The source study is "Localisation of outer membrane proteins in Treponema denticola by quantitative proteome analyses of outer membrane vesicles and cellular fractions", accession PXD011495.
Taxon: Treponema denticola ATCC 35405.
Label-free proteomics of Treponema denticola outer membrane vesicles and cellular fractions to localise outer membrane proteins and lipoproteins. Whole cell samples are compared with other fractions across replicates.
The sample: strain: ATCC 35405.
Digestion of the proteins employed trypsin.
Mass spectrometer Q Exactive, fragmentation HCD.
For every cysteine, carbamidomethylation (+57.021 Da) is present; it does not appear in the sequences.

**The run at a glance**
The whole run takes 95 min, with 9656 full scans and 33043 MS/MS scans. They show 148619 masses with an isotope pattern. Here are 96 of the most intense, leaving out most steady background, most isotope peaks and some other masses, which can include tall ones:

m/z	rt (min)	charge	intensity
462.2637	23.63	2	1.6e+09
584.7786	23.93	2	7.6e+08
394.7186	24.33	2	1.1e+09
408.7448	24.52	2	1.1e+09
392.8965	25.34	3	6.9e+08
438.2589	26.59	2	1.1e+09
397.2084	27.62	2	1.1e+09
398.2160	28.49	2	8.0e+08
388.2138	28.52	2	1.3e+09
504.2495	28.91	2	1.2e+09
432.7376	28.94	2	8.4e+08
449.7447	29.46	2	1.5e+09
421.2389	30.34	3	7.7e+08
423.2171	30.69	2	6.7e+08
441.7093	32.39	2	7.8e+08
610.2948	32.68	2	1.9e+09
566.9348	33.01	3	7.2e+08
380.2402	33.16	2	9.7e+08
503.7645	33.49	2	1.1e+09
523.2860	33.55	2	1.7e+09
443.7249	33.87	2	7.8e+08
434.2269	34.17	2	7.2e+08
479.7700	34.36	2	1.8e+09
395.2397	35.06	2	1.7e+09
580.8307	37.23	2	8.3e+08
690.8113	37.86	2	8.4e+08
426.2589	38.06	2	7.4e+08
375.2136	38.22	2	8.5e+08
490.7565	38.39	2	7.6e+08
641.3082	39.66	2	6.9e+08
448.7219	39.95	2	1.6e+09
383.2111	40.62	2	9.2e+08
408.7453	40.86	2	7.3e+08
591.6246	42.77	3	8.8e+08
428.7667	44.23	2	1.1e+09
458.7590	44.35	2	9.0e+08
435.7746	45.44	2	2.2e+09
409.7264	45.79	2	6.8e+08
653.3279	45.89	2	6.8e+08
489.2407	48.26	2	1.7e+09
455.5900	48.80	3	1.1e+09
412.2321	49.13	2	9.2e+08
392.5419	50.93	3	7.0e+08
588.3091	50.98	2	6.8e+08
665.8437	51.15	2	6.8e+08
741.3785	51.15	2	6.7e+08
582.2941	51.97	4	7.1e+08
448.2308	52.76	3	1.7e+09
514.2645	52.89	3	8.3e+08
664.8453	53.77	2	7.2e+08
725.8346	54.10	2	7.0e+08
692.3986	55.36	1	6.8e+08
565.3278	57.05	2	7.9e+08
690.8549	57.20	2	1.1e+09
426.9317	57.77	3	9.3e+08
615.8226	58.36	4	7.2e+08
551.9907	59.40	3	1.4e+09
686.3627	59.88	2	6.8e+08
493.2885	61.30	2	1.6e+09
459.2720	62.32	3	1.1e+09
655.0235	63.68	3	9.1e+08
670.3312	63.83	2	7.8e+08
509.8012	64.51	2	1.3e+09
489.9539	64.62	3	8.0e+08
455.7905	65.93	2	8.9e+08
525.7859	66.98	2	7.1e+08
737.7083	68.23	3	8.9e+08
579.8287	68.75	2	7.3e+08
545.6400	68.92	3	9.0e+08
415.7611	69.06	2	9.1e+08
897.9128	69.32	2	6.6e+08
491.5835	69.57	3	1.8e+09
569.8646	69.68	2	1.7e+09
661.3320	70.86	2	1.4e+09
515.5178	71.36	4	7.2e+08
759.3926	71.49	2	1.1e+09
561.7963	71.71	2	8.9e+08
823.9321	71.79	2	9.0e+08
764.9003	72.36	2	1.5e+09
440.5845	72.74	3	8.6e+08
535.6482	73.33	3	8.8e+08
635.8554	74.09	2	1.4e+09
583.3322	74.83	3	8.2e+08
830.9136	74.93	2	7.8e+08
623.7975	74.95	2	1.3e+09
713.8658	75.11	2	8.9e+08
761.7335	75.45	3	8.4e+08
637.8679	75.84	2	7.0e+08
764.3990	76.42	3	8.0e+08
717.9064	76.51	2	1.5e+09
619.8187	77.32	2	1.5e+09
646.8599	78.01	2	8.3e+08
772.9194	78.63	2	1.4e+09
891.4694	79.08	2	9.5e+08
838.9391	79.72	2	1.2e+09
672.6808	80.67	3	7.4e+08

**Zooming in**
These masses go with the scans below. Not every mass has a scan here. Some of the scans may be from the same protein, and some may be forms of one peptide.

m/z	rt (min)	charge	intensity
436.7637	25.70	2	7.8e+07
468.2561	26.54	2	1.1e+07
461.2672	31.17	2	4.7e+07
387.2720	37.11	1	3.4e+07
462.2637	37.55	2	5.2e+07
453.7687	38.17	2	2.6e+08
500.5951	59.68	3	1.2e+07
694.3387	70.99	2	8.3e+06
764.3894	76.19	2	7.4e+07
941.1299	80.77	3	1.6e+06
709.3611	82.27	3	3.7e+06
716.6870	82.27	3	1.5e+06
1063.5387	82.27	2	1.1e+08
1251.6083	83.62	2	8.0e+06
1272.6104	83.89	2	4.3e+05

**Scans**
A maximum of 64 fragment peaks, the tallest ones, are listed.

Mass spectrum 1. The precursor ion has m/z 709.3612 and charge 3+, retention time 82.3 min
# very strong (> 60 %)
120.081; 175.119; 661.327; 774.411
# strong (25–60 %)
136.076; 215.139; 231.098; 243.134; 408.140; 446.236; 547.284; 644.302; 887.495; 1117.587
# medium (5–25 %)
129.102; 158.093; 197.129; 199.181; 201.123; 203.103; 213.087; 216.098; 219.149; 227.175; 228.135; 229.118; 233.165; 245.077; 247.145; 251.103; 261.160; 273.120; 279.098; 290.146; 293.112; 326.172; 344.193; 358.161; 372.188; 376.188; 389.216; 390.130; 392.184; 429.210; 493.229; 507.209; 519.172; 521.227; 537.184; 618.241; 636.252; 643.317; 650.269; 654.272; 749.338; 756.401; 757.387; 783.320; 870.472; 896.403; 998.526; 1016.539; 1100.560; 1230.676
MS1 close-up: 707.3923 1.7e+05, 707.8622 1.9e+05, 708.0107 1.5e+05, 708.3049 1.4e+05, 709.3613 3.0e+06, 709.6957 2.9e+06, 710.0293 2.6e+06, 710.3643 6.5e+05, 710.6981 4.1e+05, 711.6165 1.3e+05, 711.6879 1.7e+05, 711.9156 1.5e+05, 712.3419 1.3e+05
Explained peaks:
immonium F: 120.081
immonium Y: 136.076
y1-NH3: 158.093
y1: 175.119
internal LL-CO: 199.181
internal EV-CO: 201.123
internal TE-CO: 203.103
internal TE-H2O: 213.087
a2: 215.139
internal NT: 216.098
internal VF-CO: 219.149
internal LL: 227.175
internal LN: 228.135
internal EV: 229.118
internal TE: 231.098
internal FL-CO: 233.165
b2: 243.134
internal ED: 245.077
internal VF: 247.145
internal DY-CO: 251.103
internal FL: 261.160
y2-NH3: 273.120
internal DY: 279.098
y2: 290.146
internal YE: 293.112
b3: 358.161
y3-NH3: 372.188
internal EVF: 376.188
y3: 389.216
internal EDY-H2O: 390.130
internal YEV: 392.184
internal EDY: 408.140
y4-NH3: 429.210
y4: 446.236
a4: 493.229
internal DYEV: 507.209
b4: 521.227
internal EDYE: 537.184
y5: 547.284
y6-H2O: 643.317
y6-NH3: 644.302
b5: 650.269
y6: 661.327
b6: 749.338
y7-H2O: 756.401
y7-NH3: 757.387
y7: 774.411
y8-NH3: 870.472
y8: 887.495
b7: 896.403
y9-H2O: 998.526
y9: 1016.539
y10-NH3: 1100.560
y10: 1117.587
y11: 1230.676
Top hit: IEDYEVFLTELLNTGVDR 99%
From: Lipoprotein, putative (TDE_1584, Q73MC5)

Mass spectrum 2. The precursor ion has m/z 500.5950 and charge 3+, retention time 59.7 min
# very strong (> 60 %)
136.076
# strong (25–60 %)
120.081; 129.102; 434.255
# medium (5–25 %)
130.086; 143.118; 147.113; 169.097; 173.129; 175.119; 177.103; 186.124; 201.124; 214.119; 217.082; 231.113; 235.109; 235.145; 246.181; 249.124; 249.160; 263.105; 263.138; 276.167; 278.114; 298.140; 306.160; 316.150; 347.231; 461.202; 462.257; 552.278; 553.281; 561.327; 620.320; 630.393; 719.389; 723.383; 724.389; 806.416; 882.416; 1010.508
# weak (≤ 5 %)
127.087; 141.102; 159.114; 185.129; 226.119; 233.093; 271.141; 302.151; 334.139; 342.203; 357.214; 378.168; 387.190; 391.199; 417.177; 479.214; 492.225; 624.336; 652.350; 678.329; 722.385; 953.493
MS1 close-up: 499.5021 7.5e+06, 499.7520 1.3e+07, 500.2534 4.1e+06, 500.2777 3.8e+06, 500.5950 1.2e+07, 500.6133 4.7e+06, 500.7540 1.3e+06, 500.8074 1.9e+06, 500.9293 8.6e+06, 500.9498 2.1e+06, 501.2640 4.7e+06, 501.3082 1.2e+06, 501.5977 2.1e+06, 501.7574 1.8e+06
Explained peaks:
immonium F: 120.081
y1-H2O: 129.102
y1-NH3: 130.086
immonium Y: 136.076
y1: 147.113
internal NV-CO: 186.124
internal NV: 214.119
internal FS: 235.109
a2: 249.160
internal NVG: 271.141
internal YN: 278.114
y5-NH3(2+): 302.151
b3: 391.199
y3: 434.255
y5: 620.320
y6: 719.389
y7: 806.416
y8: 953.493
y9: 1010.508
Top hit: IYNVGFSVADMRK 99%
From: Lipoprotein, putative (TDE_1584, Q73MC5)
Likely co-fragmented peptide: IKDFATVYVDTVK, charge 3, m/z 500.28; its peaks: y2 246.181, y3 347.231, b3 357.214, y4 462.257, y5 561.327, y6 724.389

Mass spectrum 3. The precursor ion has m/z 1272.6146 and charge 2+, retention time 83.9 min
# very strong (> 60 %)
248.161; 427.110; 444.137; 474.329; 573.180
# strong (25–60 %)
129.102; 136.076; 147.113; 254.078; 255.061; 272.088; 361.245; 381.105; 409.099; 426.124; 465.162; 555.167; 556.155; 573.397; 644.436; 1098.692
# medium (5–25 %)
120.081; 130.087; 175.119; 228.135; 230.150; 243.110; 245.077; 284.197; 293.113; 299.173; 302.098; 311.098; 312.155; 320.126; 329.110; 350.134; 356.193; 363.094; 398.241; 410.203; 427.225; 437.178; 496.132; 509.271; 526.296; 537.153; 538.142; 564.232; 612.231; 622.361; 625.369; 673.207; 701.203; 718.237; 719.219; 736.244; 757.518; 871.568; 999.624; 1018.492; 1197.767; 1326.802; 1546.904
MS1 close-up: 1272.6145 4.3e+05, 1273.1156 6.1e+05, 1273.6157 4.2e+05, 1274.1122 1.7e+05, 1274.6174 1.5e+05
Explained peaks:
immonium F: 120.081
y1-H2O: 129.102
y1-NH3: 130.087
immonium Y: 136.076
y1: 147.113
internal VQ: 228.135
y2-H2O: 230.150
internal QN: 243.110
internal DE: 245.077
y2: 248.161
b2-H2O: 254.078
b2-NH3: 255.061
b2: 272.088
internal IAV: 284.197
internal EY: 293.113
internal NIA: 299.173
internal GDE: 302.098
b3-H2O: 311.098
internal FDG: 320.126
b3: 329.110
internal GYE: 350.134
internal QNI: 356.193
y3: 361.245
internal NIAV: 398.241
b4-H2O: 426.124
b4-NH3: 427.110
b4: 444.137
internal GDEY: 465.162
y4: 474.329
b5-H2O: 555.167
b5-NH3: 556.155
b5: 573.180
y5: 573.397
y6: 644.436
b6-H2O: 718.237
b6-NH3: 719.219
b6: 736.244
y7: 757.518
y8: 871.568
y9: 999.624
y10: 1098.692
y11: 1197.767
y12: 1326.802
Top hit: [Acetyl]-DNGDEYFDGYEVVQNIAVLITK 60%
From: Lipoprotein, putative (TDE_1584, Q73MC5), if the peptide is right

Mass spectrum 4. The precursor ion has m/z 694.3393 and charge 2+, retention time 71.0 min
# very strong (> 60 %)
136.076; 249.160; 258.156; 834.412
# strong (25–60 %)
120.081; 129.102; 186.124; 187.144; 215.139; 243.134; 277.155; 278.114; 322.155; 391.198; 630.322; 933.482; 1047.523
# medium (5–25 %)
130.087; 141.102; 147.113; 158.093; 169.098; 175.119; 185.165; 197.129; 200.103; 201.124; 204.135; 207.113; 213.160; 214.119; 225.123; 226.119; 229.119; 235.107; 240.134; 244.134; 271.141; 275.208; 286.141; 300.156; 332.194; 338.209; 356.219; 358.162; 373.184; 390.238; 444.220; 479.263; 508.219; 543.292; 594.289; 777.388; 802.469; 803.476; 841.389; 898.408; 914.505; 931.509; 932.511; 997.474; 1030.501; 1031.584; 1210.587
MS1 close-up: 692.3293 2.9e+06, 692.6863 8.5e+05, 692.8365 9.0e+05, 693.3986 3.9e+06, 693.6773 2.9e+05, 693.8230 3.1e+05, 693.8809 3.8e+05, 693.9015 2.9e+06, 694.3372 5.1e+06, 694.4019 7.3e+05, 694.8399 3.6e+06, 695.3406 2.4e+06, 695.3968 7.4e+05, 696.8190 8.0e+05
Relative to scan 2, the neutral mass is about 112.10 Da lighter. Shared peaks include scan 2's b3. Moved by the same mass: that scan's y3 to 322.155 (y2 here), y5 to 508.219 (y4 here), y8 to 841.389 (y7 here), y9 to 898.408 (y8 here).
Explained peaks:
immonium F: 120.081
immonium Y: 136.076
y1-NH3: 158.093
y1: 175.119
a2: 249.160
y2-CH4SO: 258.156
internal NVG: 271.141
b2: 277.155
internal VAD: 286.141
y2: 322.155
b3-H2O: 373.184
b3: 391.198
y4-CH4SO: 444.220
y4: 508.219
y5-CH4SO: 543.292
y6-CH4SO: 630.322
y7-CH4SO: 777.388
y8-CH4SO: 834.412
y7: 841.389
y8: 898.408
b9-H2O: 933.482
y9: 997.474
y10-CH4SO: 1047.523
y11-CH4SO: 1210.587
Top hit: IYNVGFSVADM[Oxidation]R 99%
From: Lipoprotein, putative (TDE_1584, Q73MC5)

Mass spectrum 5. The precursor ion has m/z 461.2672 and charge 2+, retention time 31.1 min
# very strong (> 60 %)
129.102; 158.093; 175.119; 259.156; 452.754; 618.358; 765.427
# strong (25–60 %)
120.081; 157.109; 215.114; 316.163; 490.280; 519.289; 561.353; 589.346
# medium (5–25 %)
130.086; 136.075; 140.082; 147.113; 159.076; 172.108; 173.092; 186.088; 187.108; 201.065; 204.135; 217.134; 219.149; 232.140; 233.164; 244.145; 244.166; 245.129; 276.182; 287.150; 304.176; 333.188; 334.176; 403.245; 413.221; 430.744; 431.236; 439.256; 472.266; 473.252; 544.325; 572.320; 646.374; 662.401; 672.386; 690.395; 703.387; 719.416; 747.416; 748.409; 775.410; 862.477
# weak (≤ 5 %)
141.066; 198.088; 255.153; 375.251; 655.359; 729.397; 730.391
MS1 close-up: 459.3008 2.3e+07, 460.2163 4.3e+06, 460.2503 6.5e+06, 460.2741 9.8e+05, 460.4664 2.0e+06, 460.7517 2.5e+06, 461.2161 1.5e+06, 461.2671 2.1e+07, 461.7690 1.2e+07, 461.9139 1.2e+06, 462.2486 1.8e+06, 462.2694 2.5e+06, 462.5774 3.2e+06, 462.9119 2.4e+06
Explained peaks:
immonium F: 120.081
internal TG-H2O: 141.066
y1-H2O: 157.109
y1-NH3: 158.093
internal TG: 159.076
y1: 175.119
internal VS: 187.108
y2-NH3: 215.114
y2: 232.140
a2: 276.182
b2-NH3: 287.150
b2: 304.176
y3-NH3: 316.163
y3: 333.188
internal FVS: 334.176
a3: 375.251
b3: 403.245
p-NH3(2+): 452.754
b4-H2O: 472.266
b4-NH3: 473.252
b4: 490.280
y5: 519.289
a5: 561.353
b5-NH3: 572.320
b5: 589.346
y6: 618.358
a6: 662.401
b6-H2O: 672.386
b6: 690.395
a7: 719.416
b7-NH3: 730.391
b7: 747.416
y7: 765.427
Top hit: RFVSVTGR 99%
From: Lipoprotein, putative (TDE_1584, Q73MC5)

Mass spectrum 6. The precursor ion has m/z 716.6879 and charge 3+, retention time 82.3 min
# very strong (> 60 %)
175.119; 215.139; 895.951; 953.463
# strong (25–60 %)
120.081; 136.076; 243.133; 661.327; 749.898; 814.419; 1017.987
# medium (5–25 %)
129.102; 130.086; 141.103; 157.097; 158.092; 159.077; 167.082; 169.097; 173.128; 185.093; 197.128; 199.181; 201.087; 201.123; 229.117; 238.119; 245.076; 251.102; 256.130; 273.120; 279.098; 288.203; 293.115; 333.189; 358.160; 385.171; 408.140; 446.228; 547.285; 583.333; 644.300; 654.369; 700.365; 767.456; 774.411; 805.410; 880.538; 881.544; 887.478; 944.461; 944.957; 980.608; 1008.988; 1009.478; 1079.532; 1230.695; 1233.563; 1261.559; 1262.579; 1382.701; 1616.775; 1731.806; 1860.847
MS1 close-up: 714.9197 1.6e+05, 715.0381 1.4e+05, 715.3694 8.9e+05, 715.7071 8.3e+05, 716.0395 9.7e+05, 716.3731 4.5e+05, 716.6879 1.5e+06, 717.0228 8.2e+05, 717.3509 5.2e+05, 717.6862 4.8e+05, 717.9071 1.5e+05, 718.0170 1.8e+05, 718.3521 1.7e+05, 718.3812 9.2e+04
Relative to scan 1, the neutral mass is about 21.98 Da heavier. Shared peaks include that scan's b2, b3, y1, y5, y6 and y7.
Explained peaks:
immonium F: 120.081
internal GV-CO: 129.102
immonium Y: 136.076
internal GV: 157.097
y1-NH3: 158.092
internal TG: 159.077
y1: 175.119
internal EV-CO: 201.123
a2: 215.139
internal EV: 229.117
b2: 243.133
internal ED: 245.076
internal DY-CO: 251.102
y2-NH3: 273.120
internal DY: 279.098
internal YE: 293.115
b3: 358.160
internal EDY: 408.140
y5: 547.285
y6-NH3: 644.300
y6: 661.327
y12(2+): 700.365
y13(2+): 749.898
y7: 774.411
y14-H2O(2+): 805.410
y14(2+): 814.419
y15(2+): 895.951
y16-H2O(2+): 944.461
y16-NH3(2+): 944.957
y16(2+): 953.463
y17-H2O(2+): 1008.988
y17(2+): 1017.987
a10: 1233.563
b10: 1261.559
y12-NH3: 1382.701
Top hit: IEDYEVFLTELLNTGVDR plus a sodium ion in place of a proton (+21.982 Da), site not determined 90%
From: Lipoprotein, putative (TDE_1584, Q73MC5)

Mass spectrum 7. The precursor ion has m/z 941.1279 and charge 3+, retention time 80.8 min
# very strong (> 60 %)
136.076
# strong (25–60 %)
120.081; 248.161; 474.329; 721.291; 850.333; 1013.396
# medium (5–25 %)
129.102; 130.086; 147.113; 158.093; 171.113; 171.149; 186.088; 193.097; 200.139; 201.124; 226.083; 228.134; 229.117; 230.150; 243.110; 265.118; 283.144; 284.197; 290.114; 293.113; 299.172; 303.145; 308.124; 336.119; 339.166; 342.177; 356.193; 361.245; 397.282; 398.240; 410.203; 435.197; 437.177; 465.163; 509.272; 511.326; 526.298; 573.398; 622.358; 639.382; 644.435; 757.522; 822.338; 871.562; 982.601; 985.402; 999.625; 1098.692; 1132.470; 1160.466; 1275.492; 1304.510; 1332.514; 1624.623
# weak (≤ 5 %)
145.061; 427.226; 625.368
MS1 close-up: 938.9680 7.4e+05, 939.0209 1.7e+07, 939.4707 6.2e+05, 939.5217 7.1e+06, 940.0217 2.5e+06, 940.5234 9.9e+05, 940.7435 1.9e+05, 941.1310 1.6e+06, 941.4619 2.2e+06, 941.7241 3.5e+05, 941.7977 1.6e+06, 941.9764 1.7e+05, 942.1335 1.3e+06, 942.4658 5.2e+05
Explained peaks:
immonium F: 120.081
y1-H2O: 129.102
y1-NH3: 130.086
immonium Y: 136.076
y1: 147.113
internal AV: 171.113
internal VQ-CO: 200.139
internal EV-CO: 201.124
internal VQ: 228.134
internal EV: 229.117
y2-H2O: 230.150
internal QN: 243.110
y2: 248.161
internal EY-CO: 265.118
internal IAV: 284.197
internal EY: 293.113
internal NIA: 299.172
b2-NH3: 303.145
internal DGY: 336.119
internal VQN: 342.177
internal QNI: 356.193
y3: 361.245
internal IAVL: 397.282
internal NIAV: 398.240
b3: 435.197
internal GDEY: 465.163
y4: 474.329
y5: 573.398
y6: 644.435
b6: 721.291
y7: 757.522
a7: 822.338
b7: 850.333
y8: 871.562
y9-NH3: 982.601
a8: 985.402
y9: 999.625
b8: 1013.396
y10: 1098.692
a9: 1132.470
b9: 1160.466
b10: 1275.492
b11: 1332.514
b13: 1624.623
Top hit: YRDNGDEYFDGYEVVQNIAVLITK 99%
From: Lipoprotein, putative (TDE_1584, Q73MC5)

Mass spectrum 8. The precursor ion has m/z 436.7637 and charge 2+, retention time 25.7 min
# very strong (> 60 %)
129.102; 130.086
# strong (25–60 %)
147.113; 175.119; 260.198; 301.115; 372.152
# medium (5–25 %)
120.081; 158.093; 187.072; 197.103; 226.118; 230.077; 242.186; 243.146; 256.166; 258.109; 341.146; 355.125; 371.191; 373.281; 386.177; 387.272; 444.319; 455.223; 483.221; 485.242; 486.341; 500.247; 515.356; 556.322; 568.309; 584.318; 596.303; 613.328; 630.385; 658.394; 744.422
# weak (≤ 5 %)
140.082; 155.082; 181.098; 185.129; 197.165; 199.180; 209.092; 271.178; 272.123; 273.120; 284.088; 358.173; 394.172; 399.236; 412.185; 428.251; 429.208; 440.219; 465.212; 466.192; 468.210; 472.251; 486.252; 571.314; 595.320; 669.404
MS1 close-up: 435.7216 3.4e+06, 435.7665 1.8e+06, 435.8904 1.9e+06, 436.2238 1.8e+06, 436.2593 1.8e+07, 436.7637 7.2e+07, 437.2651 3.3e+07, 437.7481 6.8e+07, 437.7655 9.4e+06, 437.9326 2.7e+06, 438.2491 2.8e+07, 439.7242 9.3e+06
Explained peaks:
y1-H2O: 129.102
y1-NH3: 130.086
y1: 147.113
b2-NH3: 226.118
y2-H2O: 242.186
b2: 243.146
internal AAI: 256.166
internal DAA: 258.109
y2: 260.198
internal NDA: 301.115
b3-NH3: 341.146
b3: 358.173
internal DAAI: 371.191
internal NDAA: 372.152
y3: 373.281
b4-NH3: 412.185
p-NH3(2+): 428.251
b4: 429.208
y4: 444.319
a5: 472.251
b5-NH3: 483.221
b5: 500.247
y5: 515.356
b6-H2O: 595.320
b6-NH3: 596.303
b6: 613.328
y6: 630.385
y7: 744.422
Top hit: KNDAAILK 99%
From: Lipoprotein, putative (TDE_1584, Q73MC5)

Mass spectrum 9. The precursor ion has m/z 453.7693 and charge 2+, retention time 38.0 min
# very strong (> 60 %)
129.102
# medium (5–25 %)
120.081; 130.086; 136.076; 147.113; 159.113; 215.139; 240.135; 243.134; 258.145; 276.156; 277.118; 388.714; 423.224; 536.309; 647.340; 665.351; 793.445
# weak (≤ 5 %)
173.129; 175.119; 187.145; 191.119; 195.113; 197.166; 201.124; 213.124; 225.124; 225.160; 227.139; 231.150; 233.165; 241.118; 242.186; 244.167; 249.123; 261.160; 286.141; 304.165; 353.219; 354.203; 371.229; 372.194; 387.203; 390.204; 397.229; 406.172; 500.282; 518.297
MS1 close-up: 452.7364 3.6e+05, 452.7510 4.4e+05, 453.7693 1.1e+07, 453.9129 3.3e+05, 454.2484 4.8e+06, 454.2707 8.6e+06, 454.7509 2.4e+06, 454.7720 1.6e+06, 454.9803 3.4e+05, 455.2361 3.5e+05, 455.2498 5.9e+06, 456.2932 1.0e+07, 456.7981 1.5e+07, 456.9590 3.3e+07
Explained peaks:
immonium F: 120.081
y1-H2O: 129.102
y1-NH3: 130.086
y1: 147.113
internal EL-CO: 215.139
internal EL-H2O: 225.124
b2-NH3: 225.160
internal LF-CO: 233.165
b2: 242.186
internal EL: 243.134
internal FE-CO: 249.123
y2-H2O: 258.145
internal LF: 261.160
y2: 276.156
internal FE: 277.118
b3-H2O: 353.219
b3-NH3: 354.203
b3: 371.229
internal ELF-H2O: 372.194
y6-NH3(2+): 388.714
internal ELF: 390.204
y6(2+): 397.229
y3: 423.224
y4-H2O: 518.297
y4: 536.309
y5-H2O: 647.340
y5: 665.351
y6: 793.445
Top hit: LKELFEK 95%
From: Lipoprotein, putative (TDE_1584, Q73MC5)

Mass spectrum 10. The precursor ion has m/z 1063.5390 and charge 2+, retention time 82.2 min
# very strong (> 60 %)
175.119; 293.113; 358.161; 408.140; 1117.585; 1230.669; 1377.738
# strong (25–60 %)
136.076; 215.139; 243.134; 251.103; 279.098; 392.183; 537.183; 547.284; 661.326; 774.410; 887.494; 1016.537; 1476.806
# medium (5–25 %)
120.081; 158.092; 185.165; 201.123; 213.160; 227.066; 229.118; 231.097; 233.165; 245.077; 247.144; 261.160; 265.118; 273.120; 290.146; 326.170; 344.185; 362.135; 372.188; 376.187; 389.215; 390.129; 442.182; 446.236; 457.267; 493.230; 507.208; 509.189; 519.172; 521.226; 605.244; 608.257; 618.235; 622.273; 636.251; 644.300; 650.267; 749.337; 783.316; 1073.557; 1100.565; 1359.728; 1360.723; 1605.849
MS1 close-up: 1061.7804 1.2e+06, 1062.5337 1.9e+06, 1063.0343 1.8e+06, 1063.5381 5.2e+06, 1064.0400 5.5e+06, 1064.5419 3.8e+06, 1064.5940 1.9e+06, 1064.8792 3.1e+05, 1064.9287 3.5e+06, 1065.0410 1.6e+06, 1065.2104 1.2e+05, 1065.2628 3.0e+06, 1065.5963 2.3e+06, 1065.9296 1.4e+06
Same neutral mass as scan 1, in a different charge state and at about the same time. Shared peaks include scan 1's y4, y5, y6, y7, y8, y9, y10 and y11.
Explained peaks:
immonium F: 120.081
immonium Y: 136.076
y1-NH3: 158.092
y1: 175.119
internal EV-CO: 201.123
a2: 215.139
internal ED-H2O: 227.066
internal EV: 229.118
internal TE: 231.097
internal FL-CO: 233.165
b2: 243.134
internal ED: 245.077
internal VF: 247.144
internal DY-CO: 251.103
internal FL: 261.160
internal YE-CO: 265.118
y2-NH3: 273.120
internal DY: 279.098
y2: 290.146
internal YE: 293.113
b3: 358.161
y3-NH3: 372.188
internal EVF: 376.187
y3: 389.215
internal EDY-H2O: 390.129
internal YEV: 392.183
internal EDY: 408.140
y4: 446.236
internal LTEL: 457.267
a4: 493.230
internal DYEV: 507.208
b4: 521.226
internal EDYE: 537.183
y5: 547.284
a5: 622.273
y6-NH3: 644.300
b5: 650.267
y6: 661.326
b6: 749.337
y7: 774.410
y8: 887.494
y9: 1016.537
y10-NH3: 1100.565
y10: 1117.585
y11: 1230.669
y12-H2O: 1359.728
y12-H2O isotope: 1360.723
y12: 1377.738
y13: 1476.806
y14: 1605.849
Top hit: IEDYEVFLTELLNTGVDR 99%
From: Lipoprotein, putative (TDE_1584, Q73MC5)

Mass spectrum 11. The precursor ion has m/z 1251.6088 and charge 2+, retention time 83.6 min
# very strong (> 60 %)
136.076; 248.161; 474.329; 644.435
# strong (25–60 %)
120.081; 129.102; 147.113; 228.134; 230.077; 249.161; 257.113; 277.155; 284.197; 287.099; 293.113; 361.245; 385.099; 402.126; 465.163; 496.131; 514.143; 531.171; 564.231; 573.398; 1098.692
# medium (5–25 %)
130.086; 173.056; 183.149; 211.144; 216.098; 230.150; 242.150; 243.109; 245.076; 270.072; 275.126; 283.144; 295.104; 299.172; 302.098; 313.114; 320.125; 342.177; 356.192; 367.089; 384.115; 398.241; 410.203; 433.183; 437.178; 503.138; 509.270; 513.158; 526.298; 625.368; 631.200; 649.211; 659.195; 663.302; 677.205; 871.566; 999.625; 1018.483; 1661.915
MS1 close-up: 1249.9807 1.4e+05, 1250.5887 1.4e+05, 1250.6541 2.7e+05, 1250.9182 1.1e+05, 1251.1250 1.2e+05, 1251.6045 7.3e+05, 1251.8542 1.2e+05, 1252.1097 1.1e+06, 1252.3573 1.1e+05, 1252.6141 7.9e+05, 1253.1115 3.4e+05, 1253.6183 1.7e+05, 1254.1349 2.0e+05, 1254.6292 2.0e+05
Compared with scan 7, this peptide measures about 319.16 Da lighter. Shared peaks include that scan's y2, y3, y4, y5, y6, y8, y9 and y10. Moved by the same mass: scan 7's b6 to 402.126 (b4 here), b7 to 531.171 (b5 here).
Explained peaks:
immonium F: 120.081
y1-H2O: 129.102
y1-NH3: 130.086
immonium Y: 136.076
y1: 147.113
internal GD: 173.056
internal VQ: 228.134
b2: 230.077
y2-H2O: 230.150
internal QN: 243.109
internal DE: 245.076
y2: 248.161
b3-NH3: 270.072
internal IAV: 284.197
b3: 287.099
internal EY: 293.113
internal NIA: 299.172
internal GDE: 302.098
internal FDG: 320.125
internal VQN: 342.177
internal QNI: 356.192
y3: 361.245
b4-H2O: 384.115
b4-NH3: 385.099
internal NIAV: 398.241
b4: 402.126
internal GDEY: 465.163
y4: 474.329
b5-H2O: 513.158
b5-NH3: 514.143
b5: 531.171
y5: 573.398
y6: 644.435
b6-NH3: 677.205
y8: 871.566
y9: 999.625
y10: 1098.692
y15: 1661.915
Top hit: DNGDEYFDGYEVVQNIAVLITK 99%
From: Lipoprotein, putative (TDE_1584, Q73MC5)

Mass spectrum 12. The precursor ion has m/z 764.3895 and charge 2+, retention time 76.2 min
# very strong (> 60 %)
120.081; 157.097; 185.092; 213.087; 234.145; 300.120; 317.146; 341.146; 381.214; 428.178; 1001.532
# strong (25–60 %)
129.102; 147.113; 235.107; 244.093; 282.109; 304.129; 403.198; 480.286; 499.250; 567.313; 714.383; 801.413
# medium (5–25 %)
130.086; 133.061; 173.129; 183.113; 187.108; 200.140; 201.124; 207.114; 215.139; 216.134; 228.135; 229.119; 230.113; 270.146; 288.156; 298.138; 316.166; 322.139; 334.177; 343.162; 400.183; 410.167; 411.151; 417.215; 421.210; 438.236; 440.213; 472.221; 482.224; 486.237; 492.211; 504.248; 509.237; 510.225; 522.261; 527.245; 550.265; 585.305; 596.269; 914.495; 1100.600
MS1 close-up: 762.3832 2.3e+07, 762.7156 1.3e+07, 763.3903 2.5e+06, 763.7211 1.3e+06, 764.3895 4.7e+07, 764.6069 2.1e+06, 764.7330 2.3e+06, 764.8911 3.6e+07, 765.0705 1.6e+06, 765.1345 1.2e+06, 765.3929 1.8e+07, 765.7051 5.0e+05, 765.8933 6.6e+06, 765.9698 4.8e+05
Explained peaks:
immonium F: 120.081
y1-H2O: 129.102
y1-NH3: 130.086
y1: 147.113
a2: 157.097
internal SI-CO: 173.129
internal SI-H2O: 183.113
b2: 185.092
internal VS: 187.108
internal QV-CO: 200.140
internal SI: 201.124
internal SF-CO: 207.114
internal PD: 213.087
y2-H2O: 216.134
internal QV: 228.135
y2: 234.145
internal SF: 235.107
internal DQ: 244.093
internal SIS-H2O: 270.146
b3-H2O: 282.109
internal SIS: 288.156
b3: 300.120
internal SFS-H2O: 304.129
internal FSV-H2O: 316.166
internal SFS: 322.139
internal FSV: 334.177
internal PDQ: 341.146
internal DQV: 343.162
y3: 381.214
a4: 400.183
b4-H2O: 410.167
b4-NH3: 411.151
internal SFSV: 421.210
b4: 428.178
internal PDQV: 440.213
y4: 480.286
a5: 499.250
b5-H2O: 509.237
b5-NH3: 510.225
b5: 527.245
y5: 567.313
b6-H2O: 596.269
y6: 714.383
y7: 801.413
y8: 914.495
y9: 1001.532
y10: 1100.600
Top hit: SPDQVSISFSVFSK 99%
From: Lipoprotein, putative (TDE_1584, Q73MC5)

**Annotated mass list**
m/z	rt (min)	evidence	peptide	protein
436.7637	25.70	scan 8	KNDAAILK	Lipoprotein, putative (Q73MC5)
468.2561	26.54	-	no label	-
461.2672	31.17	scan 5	RFVSVTGR	Lipoprotein, putative (Q73MC5)
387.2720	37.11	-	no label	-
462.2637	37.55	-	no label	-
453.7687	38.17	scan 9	LKELFEK	Lipoprotein, putative (Q73MC5)
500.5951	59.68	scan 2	IYNVGFSVADMRK	Lipoprotein, putative (Q73MC5)
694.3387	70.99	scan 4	IYNVGFSVADM[Oxidation]R	Lipoprotein, putative (Q73MC5)
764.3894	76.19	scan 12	SPDQVSISFSVFSK	Lipoprotein, putative (Q73MC5)
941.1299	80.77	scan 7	YRDNGDEYFDGYEVVQNIAVLITK	Lipoprotein, putative (Q73MC5)
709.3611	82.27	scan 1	IEDYEVFLTELLNTGVDR	Lipoprotein, putative (Q73MC5)
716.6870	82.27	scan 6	IEDYEVFLTELLNTGVDR with a sodium ion in place of a proton (+21.982 Da) (unlocalised)	Lipoprotein, putative (Q73MC5)
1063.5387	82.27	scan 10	IEDYEVFLTELLNTGVDR	Lipoprotein, putative (Q73MC5)
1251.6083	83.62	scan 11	DNGDEYFDGYEVVQNIAVLITK	Lipoprotein, putative (Q73MC5)
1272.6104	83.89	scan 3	[Acetyl]-DNGDEYFDGYEVVQNIAVLITK (uncertain)	Lipoprotein, putative (Q73MC5), if the peptide is right

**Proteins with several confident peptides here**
- Scans 1, 2, 4, 5, 6, 7, 8, 9, 10, 11 and 12: 9 peptides of Lipoprotein, putative (TDE_1584, Q73MC5). These scans cover residues 33-40, 46-59, 69-83 and 104-158 of its 249 residues. Scan 3 may belong here too.